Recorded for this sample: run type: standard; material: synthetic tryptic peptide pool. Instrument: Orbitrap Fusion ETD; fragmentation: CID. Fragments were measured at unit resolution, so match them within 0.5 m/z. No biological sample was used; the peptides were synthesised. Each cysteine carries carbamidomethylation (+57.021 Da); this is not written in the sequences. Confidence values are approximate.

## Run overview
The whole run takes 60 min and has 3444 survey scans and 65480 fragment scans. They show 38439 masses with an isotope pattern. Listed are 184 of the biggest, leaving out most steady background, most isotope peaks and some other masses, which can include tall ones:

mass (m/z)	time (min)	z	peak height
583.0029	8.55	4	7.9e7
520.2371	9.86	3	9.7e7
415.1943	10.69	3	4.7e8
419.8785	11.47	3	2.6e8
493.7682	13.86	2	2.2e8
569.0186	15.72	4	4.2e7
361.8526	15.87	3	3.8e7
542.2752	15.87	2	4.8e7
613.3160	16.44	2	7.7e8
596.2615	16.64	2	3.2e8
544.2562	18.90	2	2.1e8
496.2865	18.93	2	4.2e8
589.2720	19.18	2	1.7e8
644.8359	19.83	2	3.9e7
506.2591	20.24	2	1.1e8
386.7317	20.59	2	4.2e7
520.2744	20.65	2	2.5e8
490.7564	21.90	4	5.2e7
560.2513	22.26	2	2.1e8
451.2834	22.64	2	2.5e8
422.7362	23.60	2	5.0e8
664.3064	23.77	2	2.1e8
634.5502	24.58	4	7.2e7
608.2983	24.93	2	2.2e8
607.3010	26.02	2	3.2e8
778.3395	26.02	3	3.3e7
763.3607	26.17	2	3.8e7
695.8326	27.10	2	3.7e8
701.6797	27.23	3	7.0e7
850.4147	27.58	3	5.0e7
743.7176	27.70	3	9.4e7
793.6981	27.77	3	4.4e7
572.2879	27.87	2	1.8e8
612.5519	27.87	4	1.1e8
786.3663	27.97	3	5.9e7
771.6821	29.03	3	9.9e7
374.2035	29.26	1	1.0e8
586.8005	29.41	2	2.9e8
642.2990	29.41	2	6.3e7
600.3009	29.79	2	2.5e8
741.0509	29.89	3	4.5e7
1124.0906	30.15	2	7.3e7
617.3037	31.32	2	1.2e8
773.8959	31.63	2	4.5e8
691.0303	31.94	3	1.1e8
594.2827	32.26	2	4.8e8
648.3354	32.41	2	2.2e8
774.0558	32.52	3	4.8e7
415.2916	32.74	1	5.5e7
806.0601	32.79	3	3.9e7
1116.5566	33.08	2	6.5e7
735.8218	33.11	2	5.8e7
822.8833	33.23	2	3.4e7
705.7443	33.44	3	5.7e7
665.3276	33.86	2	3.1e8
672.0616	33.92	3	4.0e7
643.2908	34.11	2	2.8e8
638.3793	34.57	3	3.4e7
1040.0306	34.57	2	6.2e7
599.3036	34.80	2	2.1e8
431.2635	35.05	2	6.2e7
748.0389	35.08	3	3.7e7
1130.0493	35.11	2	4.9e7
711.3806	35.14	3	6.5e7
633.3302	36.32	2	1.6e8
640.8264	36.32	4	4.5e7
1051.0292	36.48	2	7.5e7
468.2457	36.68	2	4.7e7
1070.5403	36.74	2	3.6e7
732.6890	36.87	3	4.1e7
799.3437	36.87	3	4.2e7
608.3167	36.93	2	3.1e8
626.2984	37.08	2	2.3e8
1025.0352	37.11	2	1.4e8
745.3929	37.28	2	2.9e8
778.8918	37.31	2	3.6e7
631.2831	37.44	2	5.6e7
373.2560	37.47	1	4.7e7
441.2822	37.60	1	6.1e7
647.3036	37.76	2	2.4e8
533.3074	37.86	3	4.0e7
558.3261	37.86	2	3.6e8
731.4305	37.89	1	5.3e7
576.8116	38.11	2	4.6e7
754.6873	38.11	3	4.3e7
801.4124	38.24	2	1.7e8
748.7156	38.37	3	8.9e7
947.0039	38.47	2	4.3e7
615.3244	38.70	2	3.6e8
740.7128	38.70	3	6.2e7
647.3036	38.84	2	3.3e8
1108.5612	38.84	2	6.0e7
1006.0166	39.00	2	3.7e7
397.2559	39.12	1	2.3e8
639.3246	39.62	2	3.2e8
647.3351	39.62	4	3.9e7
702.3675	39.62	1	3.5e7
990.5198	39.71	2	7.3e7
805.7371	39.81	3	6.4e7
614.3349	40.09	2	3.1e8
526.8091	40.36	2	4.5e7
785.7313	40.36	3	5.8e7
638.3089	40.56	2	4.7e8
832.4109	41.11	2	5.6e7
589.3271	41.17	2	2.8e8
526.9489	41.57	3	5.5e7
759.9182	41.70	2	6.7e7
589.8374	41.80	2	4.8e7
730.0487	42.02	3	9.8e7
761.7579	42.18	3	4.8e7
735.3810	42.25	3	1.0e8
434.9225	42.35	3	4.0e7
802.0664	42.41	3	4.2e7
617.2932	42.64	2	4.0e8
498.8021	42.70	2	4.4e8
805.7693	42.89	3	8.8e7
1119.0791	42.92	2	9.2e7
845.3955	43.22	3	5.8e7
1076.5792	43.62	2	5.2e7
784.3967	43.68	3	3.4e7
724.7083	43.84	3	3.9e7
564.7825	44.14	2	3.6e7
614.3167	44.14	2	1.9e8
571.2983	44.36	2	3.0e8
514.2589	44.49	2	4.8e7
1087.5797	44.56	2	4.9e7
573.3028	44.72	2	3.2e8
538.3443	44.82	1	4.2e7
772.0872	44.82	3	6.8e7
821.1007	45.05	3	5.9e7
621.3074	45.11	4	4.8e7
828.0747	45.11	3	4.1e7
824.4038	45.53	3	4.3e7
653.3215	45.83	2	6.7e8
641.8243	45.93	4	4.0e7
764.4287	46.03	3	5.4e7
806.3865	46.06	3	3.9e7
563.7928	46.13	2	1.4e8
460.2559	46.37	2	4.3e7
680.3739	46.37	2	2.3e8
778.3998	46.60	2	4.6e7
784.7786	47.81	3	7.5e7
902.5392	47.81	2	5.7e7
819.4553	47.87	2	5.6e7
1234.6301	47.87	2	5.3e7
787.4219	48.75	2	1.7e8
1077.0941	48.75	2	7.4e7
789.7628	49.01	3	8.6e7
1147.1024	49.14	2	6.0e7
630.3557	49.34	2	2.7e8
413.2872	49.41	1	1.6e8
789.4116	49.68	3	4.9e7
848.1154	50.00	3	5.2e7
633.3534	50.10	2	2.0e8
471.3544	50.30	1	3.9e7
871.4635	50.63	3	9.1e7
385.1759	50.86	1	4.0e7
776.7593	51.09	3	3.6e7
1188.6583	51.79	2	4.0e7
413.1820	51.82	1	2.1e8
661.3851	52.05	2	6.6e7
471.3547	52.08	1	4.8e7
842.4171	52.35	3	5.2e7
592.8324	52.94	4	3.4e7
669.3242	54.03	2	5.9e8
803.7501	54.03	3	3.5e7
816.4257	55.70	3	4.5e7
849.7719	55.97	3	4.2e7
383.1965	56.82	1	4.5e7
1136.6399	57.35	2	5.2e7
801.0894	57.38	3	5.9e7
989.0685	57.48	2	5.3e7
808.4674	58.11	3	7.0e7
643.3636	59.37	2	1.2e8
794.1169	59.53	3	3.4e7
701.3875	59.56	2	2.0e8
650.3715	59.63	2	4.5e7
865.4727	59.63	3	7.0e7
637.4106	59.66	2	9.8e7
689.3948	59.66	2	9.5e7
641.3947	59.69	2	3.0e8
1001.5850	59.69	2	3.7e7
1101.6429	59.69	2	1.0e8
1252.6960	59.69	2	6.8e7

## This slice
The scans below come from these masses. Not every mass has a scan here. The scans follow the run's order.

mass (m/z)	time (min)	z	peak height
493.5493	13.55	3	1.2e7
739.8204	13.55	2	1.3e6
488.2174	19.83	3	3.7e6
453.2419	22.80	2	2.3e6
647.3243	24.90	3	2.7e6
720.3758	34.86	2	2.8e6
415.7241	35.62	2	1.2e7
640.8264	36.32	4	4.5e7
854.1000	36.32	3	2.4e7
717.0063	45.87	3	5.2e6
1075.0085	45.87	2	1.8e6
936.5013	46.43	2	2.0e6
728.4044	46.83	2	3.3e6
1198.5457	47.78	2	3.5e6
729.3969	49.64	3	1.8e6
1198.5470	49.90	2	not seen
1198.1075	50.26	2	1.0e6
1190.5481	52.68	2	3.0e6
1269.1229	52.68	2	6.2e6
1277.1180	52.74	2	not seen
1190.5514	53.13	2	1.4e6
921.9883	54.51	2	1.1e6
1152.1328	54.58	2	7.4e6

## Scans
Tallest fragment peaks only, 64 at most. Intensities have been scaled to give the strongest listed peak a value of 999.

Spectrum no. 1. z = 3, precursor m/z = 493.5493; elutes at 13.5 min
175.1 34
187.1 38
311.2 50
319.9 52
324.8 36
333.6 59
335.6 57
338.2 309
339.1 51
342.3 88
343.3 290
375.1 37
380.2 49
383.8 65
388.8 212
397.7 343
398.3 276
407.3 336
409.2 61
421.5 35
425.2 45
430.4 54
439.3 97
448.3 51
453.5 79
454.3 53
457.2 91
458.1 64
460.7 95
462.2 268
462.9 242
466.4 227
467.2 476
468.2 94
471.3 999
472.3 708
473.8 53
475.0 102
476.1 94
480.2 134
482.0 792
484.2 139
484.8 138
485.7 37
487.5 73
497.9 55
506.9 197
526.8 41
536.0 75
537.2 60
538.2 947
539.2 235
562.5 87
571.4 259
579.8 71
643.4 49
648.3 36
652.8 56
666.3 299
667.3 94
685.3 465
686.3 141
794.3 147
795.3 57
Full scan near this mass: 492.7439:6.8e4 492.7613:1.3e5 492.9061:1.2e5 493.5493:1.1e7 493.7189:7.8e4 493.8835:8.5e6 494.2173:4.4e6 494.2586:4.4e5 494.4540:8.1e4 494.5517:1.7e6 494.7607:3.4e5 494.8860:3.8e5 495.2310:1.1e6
ID: GDHVAGEQM[Oxidation]AEYR [99%]
Ion assignments: 175.1 is y1, 338.2 is y2, 343.3 is y5++, 388.8 is b8-H2O++, 397.7 is b8++, 407.3 is y6++, 409.2 is b4, 462.2 is b5-H2O or b9-H2O++, 467.2 is y3, 468.2 is y3 13C, 471.3 is b9++, 480.2 is b5, 506.9 is b10++, 536.0 is y9++, 538.2 is y4, 539.2 is y4 13C, 562.5 is b11-H2O++, 571.4 is b11++, 648.3 is b7-H2O, 652.8 is b12++, 666.3 is b7, 685.3 is y5, 686.3 is y5 13C, 794.3 is b8, 795.3 is b8 13C

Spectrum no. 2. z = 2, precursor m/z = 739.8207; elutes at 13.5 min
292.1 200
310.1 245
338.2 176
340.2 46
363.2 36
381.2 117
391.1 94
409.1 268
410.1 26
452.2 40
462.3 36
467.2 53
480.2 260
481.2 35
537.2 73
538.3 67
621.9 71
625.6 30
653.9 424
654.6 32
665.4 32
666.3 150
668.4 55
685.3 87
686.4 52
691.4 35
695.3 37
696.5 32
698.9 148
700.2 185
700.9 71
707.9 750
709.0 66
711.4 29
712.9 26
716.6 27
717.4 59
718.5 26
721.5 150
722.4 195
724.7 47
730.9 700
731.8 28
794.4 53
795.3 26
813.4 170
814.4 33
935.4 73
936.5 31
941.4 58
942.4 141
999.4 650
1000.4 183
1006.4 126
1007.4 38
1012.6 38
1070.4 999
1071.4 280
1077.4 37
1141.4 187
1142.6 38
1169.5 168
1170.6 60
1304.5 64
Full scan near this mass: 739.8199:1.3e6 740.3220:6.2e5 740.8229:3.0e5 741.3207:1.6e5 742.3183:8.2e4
Same neutral mass as scan 1, at another charge and at about the same time. The peaks in common include that scan's b4, b5, b7, b8, y2, y3, y4 and y5.
ID: GDHVAGEQM[Oxidation]AEYR [99%]
Ion assignments: 292.1 is b3-H2O, 310.1 is b3, 338.2 is y2, 381.2 is a4, 391.1 is b4-H2O, 409.1 is b4, 410.1 is b4 13C, 452.2 is a5, 462.3 is b5-H2O, 467.2 is y3, 480.2 is b5, 481.2 is b5 13C, 537.2 is b6, 538.3 is y4, 653.9 is y11++, 666.3 is b7, 685.3 is y5, 711.4 is y12++, 730.9 is parent-H2O++, 794.4 is b8, 813.4 is y6, 814.4 is y6 13C, 941.4 is b9, 942.4 is y7, 999.4 is y8, 1000.4 is y8 13C, 1070.4 is y9, 1071.4 is y9 13C, 1141.4 is b11, 1142.6 is b11 13C, 1169.5 is y10, 1170.6 is y10 13C, 1304.5 is b12

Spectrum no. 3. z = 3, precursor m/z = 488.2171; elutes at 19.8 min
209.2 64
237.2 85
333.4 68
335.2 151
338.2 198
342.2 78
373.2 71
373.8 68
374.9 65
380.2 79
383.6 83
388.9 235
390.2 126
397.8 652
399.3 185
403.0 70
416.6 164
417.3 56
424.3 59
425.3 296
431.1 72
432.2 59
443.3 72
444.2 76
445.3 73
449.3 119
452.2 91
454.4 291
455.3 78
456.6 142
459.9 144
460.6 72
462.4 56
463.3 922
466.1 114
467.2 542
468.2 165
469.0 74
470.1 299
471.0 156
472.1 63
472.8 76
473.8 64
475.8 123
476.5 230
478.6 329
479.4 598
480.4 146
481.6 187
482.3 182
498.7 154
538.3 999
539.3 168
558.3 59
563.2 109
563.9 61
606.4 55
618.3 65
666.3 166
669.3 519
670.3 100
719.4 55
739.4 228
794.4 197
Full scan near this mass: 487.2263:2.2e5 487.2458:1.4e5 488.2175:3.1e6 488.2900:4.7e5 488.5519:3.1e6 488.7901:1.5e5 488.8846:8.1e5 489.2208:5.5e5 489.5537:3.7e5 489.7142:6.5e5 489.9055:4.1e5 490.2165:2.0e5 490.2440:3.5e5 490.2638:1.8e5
Relative to scan 1, the neutral mass is about 16.00 Da lighter. Recurring here: scan 1's b7, b8, b8++, y2, y3 and y4. Shifted by that mass, divided by the ion's charge: scan 1's b9++ to 463.3, b10++ to 498.7, b11++ to 563.2, y5 to 669.3, y5++ to 335.2.
ID: GDHVAGEQMAEYR [99%]
Ion assignments: 335.2 is y5++, 338.2 is y2, 388.9 is b8-H2O++, 397.8 is b8++, 399.3 is y6++, 449.3 is y3-H2O, 452.2 is a5, 463.3 is b9++, 467.2 is y3, 468.2 is y3 13C, 482.3 is parent-H2O+++, 498.7 is b10++, 538.3 is y4, 539.3 is y4 13C, 563.2 is b11++, 666.3 is b7, 669.3 is y5, 670.3 is y5 13C, 794.4 is b8

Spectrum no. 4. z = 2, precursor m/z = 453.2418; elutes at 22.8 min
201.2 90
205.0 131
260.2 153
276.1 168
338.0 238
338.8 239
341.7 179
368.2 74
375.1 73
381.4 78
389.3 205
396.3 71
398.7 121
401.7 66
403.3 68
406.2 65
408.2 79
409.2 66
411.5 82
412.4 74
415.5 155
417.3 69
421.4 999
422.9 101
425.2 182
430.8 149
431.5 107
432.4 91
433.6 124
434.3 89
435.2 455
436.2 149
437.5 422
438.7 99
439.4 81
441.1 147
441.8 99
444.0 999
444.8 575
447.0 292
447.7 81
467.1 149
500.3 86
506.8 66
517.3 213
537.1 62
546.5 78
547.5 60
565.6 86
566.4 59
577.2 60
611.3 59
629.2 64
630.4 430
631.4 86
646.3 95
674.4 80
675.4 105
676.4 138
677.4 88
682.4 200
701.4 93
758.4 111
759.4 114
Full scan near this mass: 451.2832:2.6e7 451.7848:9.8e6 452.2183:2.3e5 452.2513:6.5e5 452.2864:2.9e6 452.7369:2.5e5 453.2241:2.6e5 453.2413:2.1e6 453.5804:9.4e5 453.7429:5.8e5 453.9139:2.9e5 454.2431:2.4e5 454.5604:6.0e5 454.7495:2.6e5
ID: M[Oxidation]GALQELK [99%]
Ion assignments: 205.0 is b2, 260.2 is y2, 276.1 is b3, 389.3 is y3, 444.0 is parent-H2O++, 500.3 is y4-NH3 or b5-NH3, 517.3 is y4, 629.2 is b6-NH3, 630.4 is y5, 631.4 is y5 13C, 646.3 is b6, 701.4 is y6, 758.4 is y7, 759.4 is b7

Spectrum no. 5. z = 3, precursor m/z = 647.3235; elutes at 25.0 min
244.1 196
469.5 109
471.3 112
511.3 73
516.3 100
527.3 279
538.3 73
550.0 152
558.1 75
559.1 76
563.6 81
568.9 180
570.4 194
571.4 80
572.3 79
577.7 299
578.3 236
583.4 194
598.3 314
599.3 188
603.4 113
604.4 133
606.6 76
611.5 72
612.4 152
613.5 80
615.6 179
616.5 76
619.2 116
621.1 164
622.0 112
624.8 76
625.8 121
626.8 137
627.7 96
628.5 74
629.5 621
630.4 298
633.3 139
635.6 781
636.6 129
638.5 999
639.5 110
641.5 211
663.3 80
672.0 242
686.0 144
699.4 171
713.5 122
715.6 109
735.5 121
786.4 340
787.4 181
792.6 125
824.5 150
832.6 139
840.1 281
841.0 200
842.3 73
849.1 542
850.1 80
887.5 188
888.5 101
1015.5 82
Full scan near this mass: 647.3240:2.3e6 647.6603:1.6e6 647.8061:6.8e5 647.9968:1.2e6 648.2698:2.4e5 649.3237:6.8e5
ID: GPEKVSPENDTSEVNLPK [99%]
Ion assignments: 244.1 is y2, 471.3 is y4, 511.3 is b5, 527.3 is b10++, 559.1 is y10++, 568.9 is b11-H2O++, 570.4 is y5, 571.4 is y5 13C, 577.7 is b11++, 598.3 is b6, 612.4 is b12-H2O++, 641.5 is parent-H2O+++, 672.0 is y12++, 686.0 is b13++, 699.4 is y6, 715.6 is y13++, 735.5 is b14++, 786.4 is y7, 787.4 is y7 13C, 792.6 is b15++, 824.5 is b8, 849.1 is b16++, 887.5 is y8, 888.5 is y8 13C

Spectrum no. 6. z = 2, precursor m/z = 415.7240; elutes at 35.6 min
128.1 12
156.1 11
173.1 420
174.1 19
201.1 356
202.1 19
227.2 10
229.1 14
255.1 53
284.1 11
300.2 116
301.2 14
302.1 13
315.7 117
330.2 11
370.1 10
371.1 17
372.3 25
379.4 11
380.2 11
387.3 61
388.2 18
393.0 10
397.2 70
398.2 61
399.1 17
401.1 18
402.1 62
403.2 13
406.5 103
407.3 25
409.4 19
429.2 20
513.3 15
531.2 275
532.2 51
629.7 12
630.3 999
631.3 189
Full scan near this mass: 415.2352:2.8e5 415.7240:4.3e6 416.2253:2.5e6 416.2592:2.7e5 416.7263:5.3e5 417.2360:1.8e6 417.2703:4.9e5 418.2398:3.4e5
ID: SLVEFVH [99%]
Ion assignments: 173.1 is a2, 201.1 is b2, 255.1 is y2, 300.2 is b3, 315.7 is y5++, 372.3 is y6++, 402.1 is y3, 403.2 is y3 13C, 406.5 is parent-H2O++, 531.2 is y4, 532.2 is y4 13C, 630.3 is y5, 631.3 is y5 13C

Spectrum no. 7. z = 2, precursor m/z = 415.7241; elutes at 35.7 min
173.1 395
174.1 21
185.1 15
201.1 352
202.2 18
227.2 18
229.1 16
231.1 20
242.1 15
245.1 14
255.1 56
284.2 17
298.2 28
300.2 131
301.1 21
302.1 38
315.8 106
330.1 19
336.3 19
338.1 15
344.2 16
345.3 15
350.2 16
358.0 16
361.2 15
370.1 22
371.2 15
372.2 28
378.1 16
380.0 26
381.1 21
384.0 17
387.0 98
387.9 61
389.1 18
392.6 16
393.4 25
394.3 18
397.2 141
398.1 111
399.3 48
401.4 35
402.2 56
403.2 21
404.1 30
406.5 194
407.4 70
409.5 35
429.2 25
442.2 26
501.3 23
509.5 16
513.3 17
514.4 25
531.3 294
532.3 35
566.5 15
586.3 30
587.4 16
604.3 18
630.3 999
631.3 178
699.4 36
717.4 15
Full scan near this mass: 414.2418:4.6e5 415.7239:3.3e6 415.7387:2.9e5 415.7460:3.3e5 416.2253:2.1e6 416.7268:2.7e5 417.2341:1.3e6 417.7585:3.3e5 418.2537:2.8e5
Same precursor as scan 6 and at about the same time. Recurring here: that scan's b2, b3, y2, y3, y4, y5, y5++ and y6++.
ID: SLVEFVH [99%]
Ion assignments: 173.1 is a2, 201.1 is b2, 255.1 is y2, 300.2 is b3, 315.8 is y5++, 372.2 is y6++, 402.2 is y3, 403.2 is y3 13C, 406.5 is parent-H2O++, 429.2 is b4, 531.3 is y4, 532.3 is y4 13C, 630.3 is y5, 631.3 is y5 13C

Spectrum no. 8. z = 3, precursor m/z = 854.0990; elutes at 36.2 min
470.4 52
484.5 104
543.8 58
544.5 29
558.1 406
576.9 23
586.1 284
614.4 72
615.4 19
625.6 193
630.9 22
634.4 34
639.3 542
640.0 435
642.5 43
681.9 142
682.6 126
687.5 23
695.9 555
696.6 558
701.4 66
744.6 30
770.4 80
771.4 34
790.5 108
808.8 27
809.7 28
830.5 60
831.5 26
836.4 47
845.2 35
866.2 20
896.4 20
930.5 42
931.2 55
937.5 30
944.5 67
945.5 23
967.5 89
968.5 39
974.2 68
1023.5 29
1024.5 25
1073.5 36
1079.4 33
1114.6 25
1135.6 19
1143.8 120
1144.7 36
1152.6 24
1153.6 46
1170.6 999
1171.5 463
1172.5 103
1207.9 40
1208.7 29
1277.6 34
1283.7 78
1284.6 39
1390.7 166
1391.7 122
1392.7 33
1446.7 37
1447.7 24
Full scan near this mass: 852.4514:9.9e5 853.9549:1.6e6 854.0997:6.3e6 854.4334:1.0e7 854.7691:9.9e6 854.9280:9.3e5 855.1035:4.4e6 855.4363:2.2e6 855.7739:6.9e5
ID: YSNLRPVHFYIPENESPLEQK [99%]
Ion assignments: 484.5 is b8++, 558.1 is b9++, 586.1 is y10++, 614.4 is y5, 615.4 is y5 13C, 634.4 is b5, 639.3 is b10++, 642.5 is y11++, 695.9 is b11++, 701.4 is y6, 744.6 is b12++, 930.5 is b15++, 944.5 is y8, 945.5 is y8 13C, 967.5 is b8, 968.5 is b8 13C, 974.2 is b16++, 1073.5 is y9, 1114.6 is b9, 1143.8 is b19++, 1152.6 is y10-H2O, 1153.6 is y10-NH3, 1170.6 is y10, 1171.5 is y10 13C, 1277.6 is b10, 1283.7 is y11, 1284.6 is y11 13C, 1390.7 is b11, 1391.7 is b11 13C, 1446.7 is y12, 1447.7 is y12 13C

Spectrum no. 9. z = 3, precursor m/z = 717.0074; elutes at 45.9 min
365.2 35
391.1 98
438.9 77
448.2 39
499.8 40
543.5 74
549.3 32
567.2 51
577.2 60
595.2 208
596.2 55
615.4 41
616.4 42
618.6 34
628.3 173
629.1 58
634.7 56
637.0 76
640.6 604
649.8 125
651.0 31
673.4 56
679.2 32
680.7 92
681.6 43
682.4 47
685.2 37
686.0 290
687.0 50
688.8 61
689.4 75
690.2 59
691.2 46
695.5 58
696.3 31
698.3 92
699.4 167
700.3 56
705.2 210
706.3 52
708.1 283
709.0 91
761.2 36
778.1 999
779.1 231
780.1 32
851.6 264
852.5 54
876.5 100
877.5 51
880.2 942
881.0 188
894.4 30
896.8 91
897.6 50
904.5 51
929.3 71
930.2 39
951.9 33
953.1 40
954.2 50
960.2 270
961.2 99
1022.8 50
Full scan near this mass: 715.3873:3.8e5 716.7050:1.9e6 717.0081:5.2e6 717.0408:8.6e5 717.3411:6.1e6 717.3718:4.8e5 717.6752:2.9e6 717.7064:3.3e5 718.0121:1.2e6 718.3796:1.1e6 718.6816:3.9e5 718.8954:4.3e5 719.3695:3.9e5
ID: DDCGFLADGLSGLNVHIAM[Oxidation]K [99%]
Ion assignments: 365.2 is y3, 391.1 is b3, 448.2 is b4, 595.2 is b5, 596.2 is b5 13C, 615.4 is y5, 628.3 is y12++, 640.6 is y18+++, 686.0 is y13++, 708.1 is b6, 709.0 is b6 13C, 761.2 is b7-H2O, 778.1 is y15++, 851.6 is y16++, 880.2 is y17++, 894.4 is b8, 960.2 is y18++

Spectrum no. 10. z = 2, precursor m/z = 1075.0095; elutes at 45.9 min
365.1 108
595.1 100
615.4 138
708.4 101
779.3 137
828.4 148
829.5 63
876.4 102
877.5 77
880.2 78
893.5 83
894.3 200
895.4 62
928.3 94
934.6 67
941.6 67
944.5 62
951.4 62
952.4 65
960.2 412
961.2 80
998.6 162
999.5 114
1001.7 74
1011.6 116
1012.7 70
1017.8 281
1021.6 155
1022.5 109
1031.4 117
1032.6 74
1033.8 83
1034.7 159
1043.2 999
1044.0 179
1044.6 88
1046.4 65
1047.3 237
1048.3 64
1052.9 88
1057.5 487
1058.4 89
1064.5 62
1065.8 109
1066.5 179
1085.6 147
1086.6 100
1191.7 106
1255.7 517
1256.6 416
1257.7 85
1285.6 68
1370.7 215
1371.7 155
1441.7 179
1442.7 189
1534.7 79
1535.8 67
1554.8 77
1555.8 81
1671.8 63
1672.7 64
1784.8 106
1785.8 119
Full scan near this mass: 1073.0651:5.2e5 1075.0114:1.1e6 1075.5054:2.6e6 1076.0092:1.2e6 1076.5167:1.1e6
The same neutral mass as scan 9, in a different charge state and at about the same time. Shared peaks include that scan's b5, b6, b8, y3, y5, y17++ and y18++.
ID: DDCGFLADGLSGLNVHIAM[Oxidation]K [99%]
Ion assignments: 365.1 is y3, 595.1 is b5, 615.4 is y5, 708.4 is b6, 779.3 is b7, 828.4 is y7, 829.5 is y7 13C, 876.4 is b8-H2O, 880.2 is y17++, 894.3 is b8, 895.4 is b8 13C, 941.6 is y8, 951.4 is b9, 960.2 is y18++, 998.6 is y9, 999.5 is y9 13C, 1017.8 is y19++, 1046.4 is b10-H2O, 1064.5 is b10, 1065.8 is parent-H2O++, 1085.6 is y10, 1086.6 is y10 13C, 1255.7 is y12, 1256.6 is y12 13C, 1370.7 is y13, 1371.7 is y13 13C, 1441.7 is y14, 1442.7 is y14 13C, 1534.7 is b15, 1535.8 is b15 13C, 1554.8 is y15, 1555.8 is y15 13C, 1671.8 is b16, 1672.7 is b16 13C, 1784.8 is b17, 1785.8 is b17 13C

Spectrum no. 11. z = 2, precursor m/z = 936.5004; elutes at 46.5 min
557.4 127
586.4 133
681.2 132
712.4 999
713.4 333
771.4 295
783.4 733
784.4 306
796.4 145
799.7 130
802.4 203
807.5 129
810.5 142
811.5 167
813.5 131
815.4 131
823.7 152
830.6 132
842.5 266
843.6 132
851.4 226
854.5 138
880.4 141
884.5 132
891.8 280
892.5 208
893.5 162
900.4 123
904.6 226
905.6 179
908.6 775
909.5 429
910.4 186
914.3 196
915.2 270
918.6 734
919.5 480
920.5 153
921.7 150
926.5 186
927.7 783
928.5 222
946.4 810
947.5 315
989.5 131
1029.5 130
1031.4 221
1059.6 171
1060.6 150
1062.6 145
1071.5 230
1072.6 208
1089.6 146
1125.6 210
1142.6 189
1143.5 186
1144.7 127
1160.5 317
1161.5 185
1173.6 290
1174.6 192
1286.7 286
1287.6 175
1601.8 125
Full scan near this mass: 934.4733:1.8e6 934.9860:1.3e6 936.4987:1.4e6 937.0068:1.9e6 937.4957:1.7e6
ID: EELTILNIYAPNTGAPR [90%]
Ion assignments: 586.4 is b5, 712.4 is y7, 713.4 is y7 13C, 783.4 is y8, 784.4 is y8 13C, 796.4 is b7-NH3, 807.5 is y15++, 813.5 is b7, 908.6 is b8-H2O, 909.5 is b8-H2O 13C, 926.5 is b8, 927.7 is parent-H2O++, 946.4 is y9, 947.5 is y9 13C, 1059.6 is y10, 1071.5 is b9-H2O, 1089.6 is b9, 1142.6 is b10-H2O, 1160.5 is b10, 1161.5 is b10 13C, 1173.6 is y11, 1174.6 is y11 13C, 1286.7 is y12, 1287.6 is y12 13C

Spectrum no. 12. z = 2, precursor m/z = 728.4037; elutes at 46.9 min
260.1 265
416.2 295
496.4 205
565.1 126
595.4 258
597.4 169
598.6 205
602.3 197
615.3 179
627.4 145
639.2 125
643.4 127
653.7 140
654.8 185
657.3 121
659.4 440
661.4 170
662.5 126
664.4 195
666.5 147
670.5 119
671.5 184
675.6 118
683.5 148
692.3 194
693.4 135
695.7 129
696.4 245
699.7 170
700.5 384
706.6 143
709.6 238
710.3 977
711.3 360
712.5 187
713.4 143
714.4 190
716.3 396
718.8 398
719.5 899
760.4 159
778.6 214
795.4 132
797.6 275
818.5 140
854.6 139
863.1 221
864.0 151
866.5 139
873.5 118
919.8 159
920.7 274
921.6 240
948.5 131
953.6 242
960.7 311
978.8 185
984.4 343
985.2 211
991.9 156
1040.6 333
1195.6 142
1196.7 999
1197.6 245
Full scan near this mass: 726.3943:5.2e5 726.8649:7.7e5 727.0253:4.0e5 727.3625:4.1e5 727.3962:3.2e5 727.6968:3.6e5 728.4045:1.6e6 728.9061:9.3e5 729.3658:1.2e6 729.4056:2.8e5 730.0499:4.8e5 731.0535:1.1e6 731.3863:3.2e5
ID: GDVVIVLTGWRPGS [99%]
Ion assignments: 260.1 is y3, 416.2 is y4, 602.3 is y5, 659.4 is y6, 696.4 is b7, 719.5 is parent-H2O++, 760.4 is y7, 797.6 is b8, 854.6 is b9, 873.5 is y8, 1040.6 is b10, 1196.7 is b11, 1197.6 is b11 13C

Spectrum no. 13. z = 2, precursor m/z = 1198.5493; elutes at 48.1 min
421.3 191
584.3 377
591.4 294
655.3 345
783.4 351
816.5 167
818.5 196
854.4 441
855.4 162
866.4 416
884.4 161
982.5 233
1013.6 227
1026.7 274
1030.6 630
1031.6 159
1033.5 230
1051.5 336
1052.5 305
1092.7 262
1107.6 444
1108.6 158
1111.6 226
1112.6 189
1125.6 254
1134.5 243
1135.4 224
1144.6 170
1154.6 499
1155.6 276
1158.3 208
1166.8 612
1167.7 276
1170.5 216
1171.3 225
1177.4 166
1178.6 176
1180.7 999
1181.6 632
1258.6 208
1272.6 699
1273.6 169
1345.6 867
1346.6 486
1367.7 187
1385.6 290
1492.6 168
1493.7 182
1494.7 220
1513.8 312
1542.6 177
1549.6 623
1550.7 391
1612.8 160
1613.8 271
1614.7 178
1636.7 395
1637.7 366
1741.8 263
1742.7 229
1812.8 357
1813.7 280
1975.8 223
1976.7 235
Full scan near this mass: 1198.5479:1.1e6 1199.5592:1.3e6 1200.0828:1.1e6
ID: ADALFELSGFSM[Oxidation]EQAQAYVM[Oxidation]R [99%]
Ion assignments: 421.3 is y3, 584.3 is y4, 655.3 is y5, 783.4 is y6, 854.4 is y7, 855.4 is y7 13C, 982.5 is y8, 1013.6 is y17++, 1033.5 is b10-H2O, 1051.5 is b10, 1111.6 is y9, 1112.6 is y9 13C, 1258.6 is y10, 1345.6 is y11, 1346.6 is y11 13C, 1492.6 is y12, 1493.7 is y12 13C, 1542.6 is b14, 1549.6 is y13, 1550.7 is y13 13C, 1613.8 is b15, 1614.7 is b15 13C, 1636.7 is y14, 1637.7 is y14 13C, 1741.8 is b16, 1742.7 is b16 13C, 1812.8 is b17, 1813.7 is b17 13C, 1975.8 is b18, 1976.7 is b18 13C

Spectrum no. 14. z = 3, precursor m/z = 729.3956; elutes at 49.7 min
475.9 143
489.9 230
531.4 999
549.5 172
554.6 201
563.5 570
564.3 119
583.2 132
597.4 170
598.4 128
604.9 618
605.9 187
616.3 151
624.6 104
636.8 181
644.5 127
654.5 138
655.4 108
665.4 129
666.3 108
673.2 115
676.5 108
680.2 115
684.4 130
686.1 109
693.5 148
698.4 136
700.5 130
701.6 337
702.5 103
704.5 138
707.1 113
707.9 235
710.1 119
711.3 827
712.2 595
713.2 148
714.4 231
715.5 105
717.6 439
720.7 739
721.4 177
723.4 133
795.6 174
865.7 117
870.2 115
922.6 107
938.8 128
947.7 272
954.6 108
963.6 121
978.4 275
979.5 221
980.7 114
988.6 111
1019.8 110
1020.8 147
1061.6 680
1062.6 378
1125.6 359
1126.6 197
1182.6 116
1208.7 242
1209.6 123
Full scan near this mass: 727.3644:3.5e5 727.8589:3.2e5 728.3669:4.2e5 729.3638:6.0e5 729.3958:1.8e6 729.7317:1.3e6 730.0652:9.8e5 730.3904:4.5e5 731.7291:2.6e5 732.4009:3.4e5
ID: FHQLAPNGIFPQLFQSTIK [99%]
Ion assignments: 489.9 is b9++, 531.4 is y9++, 563.5 is b10++, 597.4 is b5, 604.9 is y10++, 723.4 is y6, 795.6 is y14++, 870.2 is b15++, 978.4 is b9, 1020.8 is b18++, 1061.6 is y9, 1062.6 is y9 13C, 1125.6 is b10, 1126.6 is b10 13C, 1208.7 is y10, 1209.6 is y10 13C

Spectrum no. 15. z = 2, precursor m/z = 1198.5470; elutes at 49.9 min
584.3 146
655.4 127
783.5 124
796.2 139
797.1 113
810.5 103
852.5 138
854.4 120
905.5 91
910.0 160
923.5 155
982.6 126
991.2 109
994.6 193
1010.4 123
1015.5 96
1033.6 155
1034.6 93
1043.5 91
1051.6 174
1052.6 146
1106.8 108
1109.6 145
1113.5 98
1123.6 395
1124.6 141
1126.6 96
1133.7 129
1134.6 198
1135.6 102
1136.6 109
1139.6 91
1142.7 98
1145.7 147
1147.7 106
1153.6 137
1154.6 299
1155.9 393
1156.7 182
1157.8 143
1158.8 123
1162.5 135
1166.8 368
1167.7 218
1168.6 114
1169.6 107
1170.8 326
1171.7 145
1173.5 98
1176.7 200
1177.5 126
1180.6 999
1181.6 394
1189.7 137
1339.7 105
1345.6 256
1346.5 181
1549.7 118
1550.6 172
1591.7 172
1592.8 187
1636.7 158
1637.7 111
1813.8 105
The same precursor as scan 13, but 2 min later. Recurring here: scan 13's y4, y5, y6, y7, y8, y11, y13 and y14.
ID: ADALFELSGFSM[Oxidation]EQAQAYVM[Oxidation]R [90%]
Ion assignments: 584.3 is y4, 655.4 is y5, 783.5 is y6, 854.4 is y7, 982.6 is y8, 1033.6 is b10-H2O, 1034.6 is b10-H2O 13C, 1051.6 is b10, 1052.6 is b10 13C, 1189.7 is parent-H2O++, 1345.6 is y11, 1346.5 is y11 13C, 1549.7 is y13, 1636.7 is y14, 1637.7 is y14 13C

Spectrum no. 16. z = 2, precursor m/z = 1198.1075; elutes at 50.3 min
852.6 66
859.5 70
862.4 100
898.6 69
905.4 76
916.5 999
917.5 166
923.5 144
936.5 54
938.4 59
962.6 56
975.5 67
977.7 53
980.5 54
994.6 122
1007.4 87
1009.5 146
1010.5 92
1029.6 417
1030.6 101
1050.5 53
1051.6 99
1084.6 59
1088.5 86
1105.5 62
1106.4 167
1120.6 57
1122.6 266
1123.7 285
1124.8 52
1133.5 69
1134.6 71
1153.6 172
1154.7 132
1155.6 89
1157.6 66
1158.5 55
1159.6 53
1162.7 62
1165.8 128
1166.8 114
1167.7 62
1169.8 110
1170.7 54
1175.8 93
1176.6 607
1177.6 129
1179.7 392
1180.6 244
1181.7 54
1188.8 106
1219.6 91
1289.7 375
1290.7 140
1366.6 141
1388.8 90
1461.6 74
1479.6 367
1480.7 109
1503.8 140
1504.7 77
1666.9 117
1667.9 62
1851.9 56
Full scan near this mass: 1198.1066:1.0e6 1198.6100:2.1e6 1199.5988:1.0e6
ID: VEAEDGQYDVLFIGTDNGIVLK [90%]
Ion assignments: 859.5 is y8, 916.5 is y9, 917.5 is y9 13C, 1007.4 is b9, 1029.6 is y10, 1030.6 is y10 13C, 1088.5 is b10-H2O, 1106.4 is b10, 1176.6 is y11, 1177.6 is y11 13C, 1219.6 is b11, 1289.7 is y12, 1290.7 is y12 13C, 1366.6 is b12, 1388.8 is y13, 1461.6 is b13-H2O, 1479.6 is b13, 1480.7 is b13 13C, 1503.8 is y14, 1504.7 is y14 13C, 1666.9 is y15, 1667.9 is y15 13C, 1851.9 is y17

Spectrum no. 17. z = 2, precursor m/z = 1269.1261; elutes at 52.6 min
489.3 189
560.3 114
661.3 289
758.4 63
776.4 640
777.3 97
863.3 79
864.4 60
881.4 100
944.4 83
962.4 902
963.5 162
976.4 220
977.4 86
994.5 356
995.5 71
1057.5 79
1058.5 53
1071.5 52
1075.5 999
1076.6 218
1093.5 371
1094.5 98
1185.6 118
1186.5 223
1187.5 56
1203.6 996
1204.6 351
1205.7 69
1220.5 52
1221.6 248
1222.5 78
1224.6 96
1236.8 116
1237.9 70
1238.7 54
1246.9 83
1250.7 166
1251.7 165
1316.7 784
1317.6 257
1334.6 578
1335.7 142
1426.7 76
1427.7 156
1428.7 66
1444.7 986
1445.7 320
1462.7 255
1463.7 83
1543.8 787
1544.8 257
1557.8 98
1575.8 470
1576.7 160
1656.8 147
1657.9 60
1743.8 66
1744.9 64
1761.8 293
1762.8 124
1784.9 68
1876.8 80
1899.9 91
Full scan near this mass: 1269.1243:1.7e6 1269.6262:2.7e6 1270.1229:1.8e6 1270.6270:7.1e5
ID: TMYLEDQIVQLQLWDTAGQER [99%]
Ion assignments: 489.3 is y4, 560.3 is y5, 661.3 is y6, 758.4 is y7-H2O, 776.4 is y7, 777.3 is y7 13C, 863.3 is b7-H2O, 881.4 is b7, 944.4 is y8-H2O, 962.4 is y8, 963.5 is y8 13C, 976.4 is b8-H2O, 994.5 is b8, 995.5 is b8 13C, 1057.5 is y9-H2O, 1071.5 is y18++, 1075.5 is y9, 1093.5 is b9, 1094.5 is b9 13C, 1185.6 is y10-H2O, 1186.5 is y10-NH3, 1187.5 is y10-NH3 13C, 1203.6 is y10, 1204.6 is y10 13C, 1221.6 is b10, 1222.5 is b10 13C, 1316.7 is y11, 1334.6 is b11, 1335.7 is b11 13C, 1426.7 is y12-H2O, 1427.7 is y12-NH3, 1428.7 is y12-NH3 13C, 1444.7 is y12, 1445.7 is y12 13C, 1462.7 is b12, 1463.7 is b12 13C, 1543.8 is y13, 1544.8 is y13 13C, 1557.8 is b13-H2O, 1575.8 is b13, 1576.7 is b13 13C, 1656.8 is y14, 1657.9 is y14 13C, 1743.8 is b14-H2O, 1761.8 is b14, 1762.8 is b14 13C, 1784.9 is y15, 1876.8 is b15, 1899.9 is y16

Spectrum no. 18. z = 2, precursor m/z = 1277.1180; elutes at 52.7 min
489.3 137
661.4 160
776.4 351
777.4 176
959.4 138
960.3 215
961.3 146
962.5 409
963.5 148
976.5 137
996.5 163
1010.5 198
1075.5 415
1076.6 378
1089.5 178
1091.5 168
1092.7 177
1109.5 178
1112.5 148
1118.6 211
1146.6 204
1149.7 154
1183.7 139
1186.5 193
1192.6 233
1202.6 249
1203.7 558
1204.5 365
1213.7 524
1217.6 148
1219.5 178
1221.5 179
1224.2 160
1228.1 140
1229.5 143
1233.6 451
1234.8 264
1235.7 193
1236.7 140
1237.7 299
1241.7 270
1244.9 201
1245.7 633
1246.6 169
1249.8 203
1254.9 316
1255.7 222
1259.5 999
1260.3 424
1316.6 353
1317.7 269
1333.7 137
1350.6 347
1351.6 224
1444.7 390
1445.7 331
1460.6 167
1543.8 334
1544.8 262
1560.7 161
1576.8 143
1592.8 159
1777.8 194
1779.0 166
Compared with scan 17, the neutral mass is about 15.98 Da heavier. The peaks in common include that scan's y6, y7, y8, y9, y10, y11, y12 and y13. Shifted by that mass: scan 17's b8 to 1010.5, b9 to 1109.5, b10 to 1237.7, b11 to 1350.6, b14 to 1777.8.
ID: TM[Oxidation]YLEDQIVQLQLWDTAGQER [90%]
Ion assignments: 489.3 is y4, 661.4 is y6, 776.4 is y7, 777.4 is y7 13C, 962.5 is y8, 963.5 is y8 13C, 1010.5 is b8, 1075.5 is y9, 1091.5 is b9-H2O, 1109.5 is b9, 1203.7 is y10, 1204.5 is y10 13C, 1237.7 is b10, 1316.6 is y11, 1317.7 is y11 13C, 1333.7 is b11-NH3, 1350.6 is b11, 1351.6 is b11 13C, 1444.7 is y12, 1445.7 is y12 13C, 1543.8 is y13, 1544.8 is y13 13C, 1777.8 is b14, 1779.0 is b14 13C

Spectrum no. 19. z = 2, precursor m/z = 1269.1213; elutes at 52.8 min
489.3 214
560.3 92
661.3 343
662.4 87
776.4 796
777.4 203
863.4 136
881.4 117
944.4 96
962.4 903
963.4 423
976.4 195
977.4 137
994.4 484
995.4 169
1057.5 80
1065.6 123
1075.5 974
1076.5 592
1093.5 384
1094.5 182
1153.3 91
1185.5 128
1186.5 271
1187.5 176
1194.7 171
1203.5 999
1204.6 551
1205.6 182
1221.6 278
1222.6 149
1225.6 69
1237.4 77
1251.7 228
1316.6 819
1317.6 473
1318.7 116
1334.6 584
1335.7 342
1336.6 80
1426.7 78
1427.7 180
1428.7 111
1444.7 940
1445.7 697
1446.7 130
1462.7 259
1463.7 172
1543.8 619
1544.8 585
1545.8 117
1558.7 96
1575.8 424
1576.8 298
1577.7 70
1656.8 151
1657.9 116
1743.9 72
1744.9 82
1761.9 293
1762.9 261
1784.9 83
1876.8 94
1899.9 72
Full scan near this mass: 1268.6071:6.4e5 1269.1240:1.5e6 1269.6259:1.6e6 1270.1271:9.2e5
Same precursor as scan 17 and at about the same time. Recurring here: that scan's y9, y10, y11, y12, y13, y14, y15 and y16.
ID: TMYLEDQIVQLQLWDTAGQER [99%]
Ion assignments: 489.3 is y4, 560.3 is y5, 661.3 is y6, 662.4 is y6 13C, 776.4 is y7, 777.4 is y7 13C, 863.4 is b7-H2O, 881.4 is b7, 944.4 is y8-H2O, 962.4 is y8, 963.4 is y8 13C, 976.4 is b8-H2O, 994.4 is b8, 995.4 is b8 13C, 1057.5 is y9-H2O, 1075.5 is y9, 1076.5 is y9 13C, 1093.5 is b9, 1094.5 is b9 13C, 1153.3 is y19++, 1185.5 is y10-H2O, 1186.5 is y10-NH3, 1187.5 is y10-NH3 13C, 1203.5 is y10, 1204.6 is y10 13C, 1221.6 is b10, 1222.6 is b10 13C, 1316.6 is y11, 1317.6 is y11 13C, 1334.6 is b11, 1335.7 is b11 13C, 1426.7 is y12-H2O, 1427.7 is y12-NH3, 1428.7 is y12-NH3 13C, 1444.7 is y12, 1445.7 is y12 13C, 1462.7 is b12, 1463.7 is b12 13C, 1543.8 is y13, 1544.8 is y13 13C, 1558.7 is b13-NH3, 1575.8 is b13, 1576.8 is b13 13C, 1656.8 is y14, 1657.9 is y14 13C, 1743.9 is b14-H2O, 1744.9 is b14-H2O 13C, 1761.9 is b14, 1762.9 is b14 13C, 1784.9 is y15, 1876.8 is b15, 1899.9 is y16

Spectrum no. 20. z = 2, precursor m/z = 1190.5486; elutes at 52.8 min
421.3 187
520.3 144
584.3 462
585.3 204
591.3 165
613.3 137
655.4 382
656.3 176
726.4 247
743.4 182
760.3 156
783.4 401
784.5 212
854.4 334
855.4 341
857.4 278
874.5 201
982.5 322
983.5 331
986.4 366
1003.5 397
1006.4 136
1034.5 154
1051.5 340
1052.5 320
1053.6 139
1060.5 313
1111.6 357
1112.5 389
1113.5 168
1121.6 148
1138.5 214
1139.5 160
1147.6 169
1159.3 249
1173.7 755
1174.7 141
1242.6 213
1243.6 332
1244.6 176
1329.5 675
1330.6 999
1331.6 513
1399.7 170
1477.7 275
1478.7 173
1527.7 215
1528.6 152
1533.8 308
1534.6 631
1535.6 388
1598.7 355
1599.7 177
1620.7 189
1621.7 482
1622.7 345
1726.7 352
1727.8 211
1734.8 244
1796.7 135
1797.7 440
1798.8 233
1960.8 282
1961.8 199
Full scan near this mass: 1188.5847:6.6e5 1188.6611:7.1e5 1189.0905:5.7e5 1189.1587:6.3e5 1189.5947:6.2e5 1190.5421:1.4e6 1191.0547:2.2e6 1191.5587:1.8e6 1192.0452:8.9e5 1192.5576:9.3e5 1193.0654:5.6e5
Compared with scan 15, the neutral mass is about 16.00 Da lighter. Recurring here: that scan's b10, y4, y5, y6, y7 and y8. Shifted by that mass: scan 15's y11 to 1329.5, y13 to 1533.8, y14 to 1620.7.
ID: ADALFELSGFSMEQAQAYVM[Oxidation]R [99%]
Ion assignments: 421.3 is y3, 584.3 is y4, 585.3 is y4 13C, 655.4 is y5, 656.3 is y5 13C, 743.4 is b7-NH3, 760.3 is b7, 783.4 is y6, 784.5 is y6 13C, 854.4 is y7, 982.5 is y8, 1051.5 is b10, 1111.6 is y9, 1138.5 is b11, 1139.5 is b11 13C, 1242.6 is y10, 1329.5 is y11, 1533.8 is y13, 1620.7 is y14, 1796.7 is b17

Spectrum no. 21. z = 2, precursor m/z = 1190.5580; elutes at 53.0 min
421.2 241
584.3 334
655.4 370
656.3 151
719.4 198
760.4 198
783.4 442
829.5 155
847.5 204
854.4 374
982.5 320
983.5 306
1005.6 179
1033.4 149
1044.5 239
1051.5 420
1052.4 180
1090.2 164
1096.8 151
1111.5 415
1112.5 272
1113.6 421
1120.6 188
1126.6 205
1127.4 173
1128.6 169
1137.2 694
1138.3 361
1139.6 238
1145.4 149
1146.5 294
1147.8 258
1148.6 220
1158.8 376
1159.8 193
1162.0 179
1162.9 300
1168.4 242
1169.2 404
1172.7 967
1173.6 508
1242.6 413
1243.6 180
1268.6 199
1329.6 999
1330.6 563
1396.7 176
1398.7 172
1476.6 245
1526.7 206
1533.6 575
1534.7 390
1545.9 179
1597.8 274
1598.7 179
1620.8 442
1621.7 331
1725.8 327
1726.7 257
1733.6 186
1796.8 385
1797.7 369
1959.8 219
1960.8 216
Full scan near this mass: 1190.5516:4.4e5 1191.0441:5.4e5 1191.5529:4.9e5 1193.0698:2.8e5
The same precursor as scan 20 and at about the same time. The peaks in common include that scan's y6, y7, y8, y9, y10, y11, y13 and y14.
ID: ADALFELSGFSMEQAQAYVM[Oxidation]R [99%]
Ion assignments: 421.2 is y3, 584.3 is y4, 655.4 is y5, 656.3 is y5 13C, 760.4 is b7, 783.4 is y6, 829.5 is b8-H2O, 847.5 is b8, 854.4 is y7, 982.5 is y8, 1005.6 is y17++, 1033.4 is b10-H2O, 1051.5 is b10, 1052.4 is b10 13C, 1111.5 is y9, 1112.5 is y9 13C, 1120.6 is b11-H2O, 1242.6 is y10, 1243.6 is y10 13C, 1329.6 is y11, 1330.6 is y11 13C, 1398.7 is b13, 1476.6 is y12, 1526.7 is b14, 1533.6 is y13, 1534.7 is y13 13C, 1597.8 is b15, 1598.7 is b15 13C, 1620.8 is y14, 1621.7 is y14 13C, 1725.8 is b16, 1726.7 is b16 13C, 1796.8 is b17, 1797.7 is b17 13C, 1959.8 is b18, 1960.8 is b18 13C

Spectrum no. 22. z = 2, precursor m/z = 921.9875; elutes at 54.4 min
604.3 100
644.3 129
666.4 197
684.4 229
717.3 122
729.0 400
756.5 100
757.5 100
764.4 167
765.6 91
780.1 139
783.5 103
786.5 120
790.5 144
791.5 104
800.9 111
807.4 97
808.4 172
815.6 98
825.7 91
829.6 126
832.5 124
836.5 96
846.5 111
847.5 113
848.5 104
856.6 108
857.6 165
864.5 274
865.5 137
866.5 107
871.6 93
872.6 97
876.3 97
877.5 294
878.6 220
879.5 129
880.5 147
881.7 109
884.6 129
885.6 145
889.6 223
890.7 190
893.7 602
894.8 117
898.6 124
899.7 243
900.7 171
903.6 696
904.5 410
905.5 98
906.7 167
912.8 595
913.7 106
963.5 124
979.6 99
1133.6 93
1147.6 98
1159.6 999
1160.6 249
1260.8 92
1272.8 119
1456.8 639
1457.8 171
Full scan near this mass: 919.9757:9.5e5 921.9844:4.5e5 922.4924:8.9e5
ID: VSEAPSLPVVFIDGHYL [99%]
Ion assignments: 604.3 is y5, 666.4 is b7-H2O, 684.4 is b7, 717.3 is y6, 729.0 is y13++, 764.4 is y14++ or b8-NH3, 846.5 is y7-H2O, 864.5 is y7, 865.5 is y7 13C, 872.6 is y16++, 880.5 is b9, 912.8 is parent-H2O++, 963.5 is y8, 979.6 is b10, 1159.6 is y10, 1160.6 is y10 13C, 1272.8 is y11, 1456.8 is y13, 1457.8 is y13 13C

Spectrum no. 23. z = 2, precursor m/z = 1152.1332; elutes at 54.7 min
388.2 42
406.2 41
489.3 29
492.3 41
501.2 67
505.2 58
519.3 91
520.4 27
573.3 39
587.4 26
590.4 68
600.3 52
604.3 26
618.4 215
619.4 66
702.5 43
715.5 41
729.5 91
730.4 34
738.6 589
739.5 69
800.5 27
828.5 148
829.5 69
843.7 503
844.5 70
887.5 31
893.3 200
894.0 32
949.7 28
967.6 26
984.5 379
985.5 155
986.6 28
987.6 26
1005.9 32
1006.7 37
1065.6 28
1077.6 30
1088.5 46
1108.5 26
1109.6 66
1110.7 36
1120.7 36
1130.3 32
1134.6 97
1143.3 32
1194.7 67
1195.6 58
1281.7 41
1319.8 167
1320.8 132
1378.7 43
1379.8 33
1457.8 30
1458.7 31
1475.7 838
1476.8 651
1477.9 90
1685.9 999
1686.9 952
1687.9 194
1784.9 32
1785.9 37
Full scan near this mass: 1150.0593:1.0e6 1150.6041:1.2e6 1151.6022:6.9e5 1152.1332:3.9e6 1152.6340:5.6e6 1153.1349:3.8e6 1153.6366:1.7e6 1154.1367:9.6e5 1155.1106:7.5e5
ID: EYLLVPLPPSPLPPSVDDNLK [99%]
Ion assignments: 388.2 is b3-H2O, 406.2 is b3, 489.3 is y4, 501.2 is b4-H2O, 519.3 is b4, 520.4 is b4 13C, 590.4 is a5, 600.3 is b5-H2O, 604.3 is y5, 618.4 is b5, 619.4 is b5 13C, 715.5 is b6, 729.5 is y14-H2O++, 738.6 is y14++, 800.5 is a7, 828.5 is b7, 829.5 is b7 13C, 843.7 is y16++, 887.5 is y8, 893.3 is y17++, 949.7 is y18++, 967.6 is y9-NH3, 984.5 is y9, 985.5 is y9 13C, 1109.6 is b10, 1110.7 is b10 13C, 1143.3 is parent-H2O++, 1194.7 is y11, 1195.6 is y11 13C, 1281.7 is y12, 1319.8 is b12, 1320.8 is b12 13C, 1378.7 is y13, 1379.8 is y13 13C, 1457.8 is y14-H2O, 1458.7 is y14-NH3, 1475.7 is y14, 1476.8 is y14 13C, 1685.9 is y16, 1686.9 is y16 13C, 1784.9 is y17, 1785.9 is y17 13C

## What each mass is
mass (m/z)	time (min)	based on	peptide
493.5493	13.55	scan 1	GDHVAGEQM[Oxidation]AEYR
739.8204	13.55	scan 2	GDHVAGEQM[Oxidation]AEYR
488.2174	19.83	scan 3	GDHVAGEQMAEYR
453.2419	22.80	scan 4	M[Oxidation]GALQELK
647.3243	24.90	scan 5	GPEKVSPENDTSEVNLPK
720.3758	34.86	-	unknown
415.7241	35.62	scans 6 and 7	SLVEFVH
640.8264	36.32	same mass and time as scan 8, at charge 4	YSNLRPVHFYIPENESPLEQK
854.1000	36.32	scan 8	YSNLRPVHFYIPENESPLEQK
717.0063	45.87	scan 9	DDCGFLADGLSGLNVHIAM[Oxidation]K
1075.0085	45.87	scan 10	DDCGFLADGLSGLNVHIAM[Oxidation]K
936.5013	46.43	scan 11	EELTILNIYAPNTGAPR
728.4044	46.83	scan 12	GDVVIVLTGWRPGS
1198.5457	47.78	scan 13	ADALFELSGFSM[Oxidation]EQAQAYVM[Oxidation]R
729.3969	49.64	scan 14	FHQLAPNGIFPQLFQSTIK
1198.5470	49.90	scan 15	ADALFELSGFSM[Oxidation]EQAQAYVM[Oxidation]R
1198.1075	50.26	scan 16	VEAEDGQYDVLFIGTDNGIVLK
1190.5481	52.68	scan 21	ADALFELSGFSMEQAQAYVM[Oxidation]R
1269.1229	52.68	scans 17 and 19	TMYLEDQIVQLQLWDTAGQER
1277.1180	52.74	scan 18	TM[Oxidation]YLEDQIVQLQLWDTAGQER
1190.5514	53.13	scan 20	ADALFELSGFSMEQAQAYVM[Oxidation]R
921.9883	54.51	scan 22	VSEAPSLPVVFIDGHYL
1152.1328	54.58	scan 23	EYLLVPLPPSPLPPSVDDNLK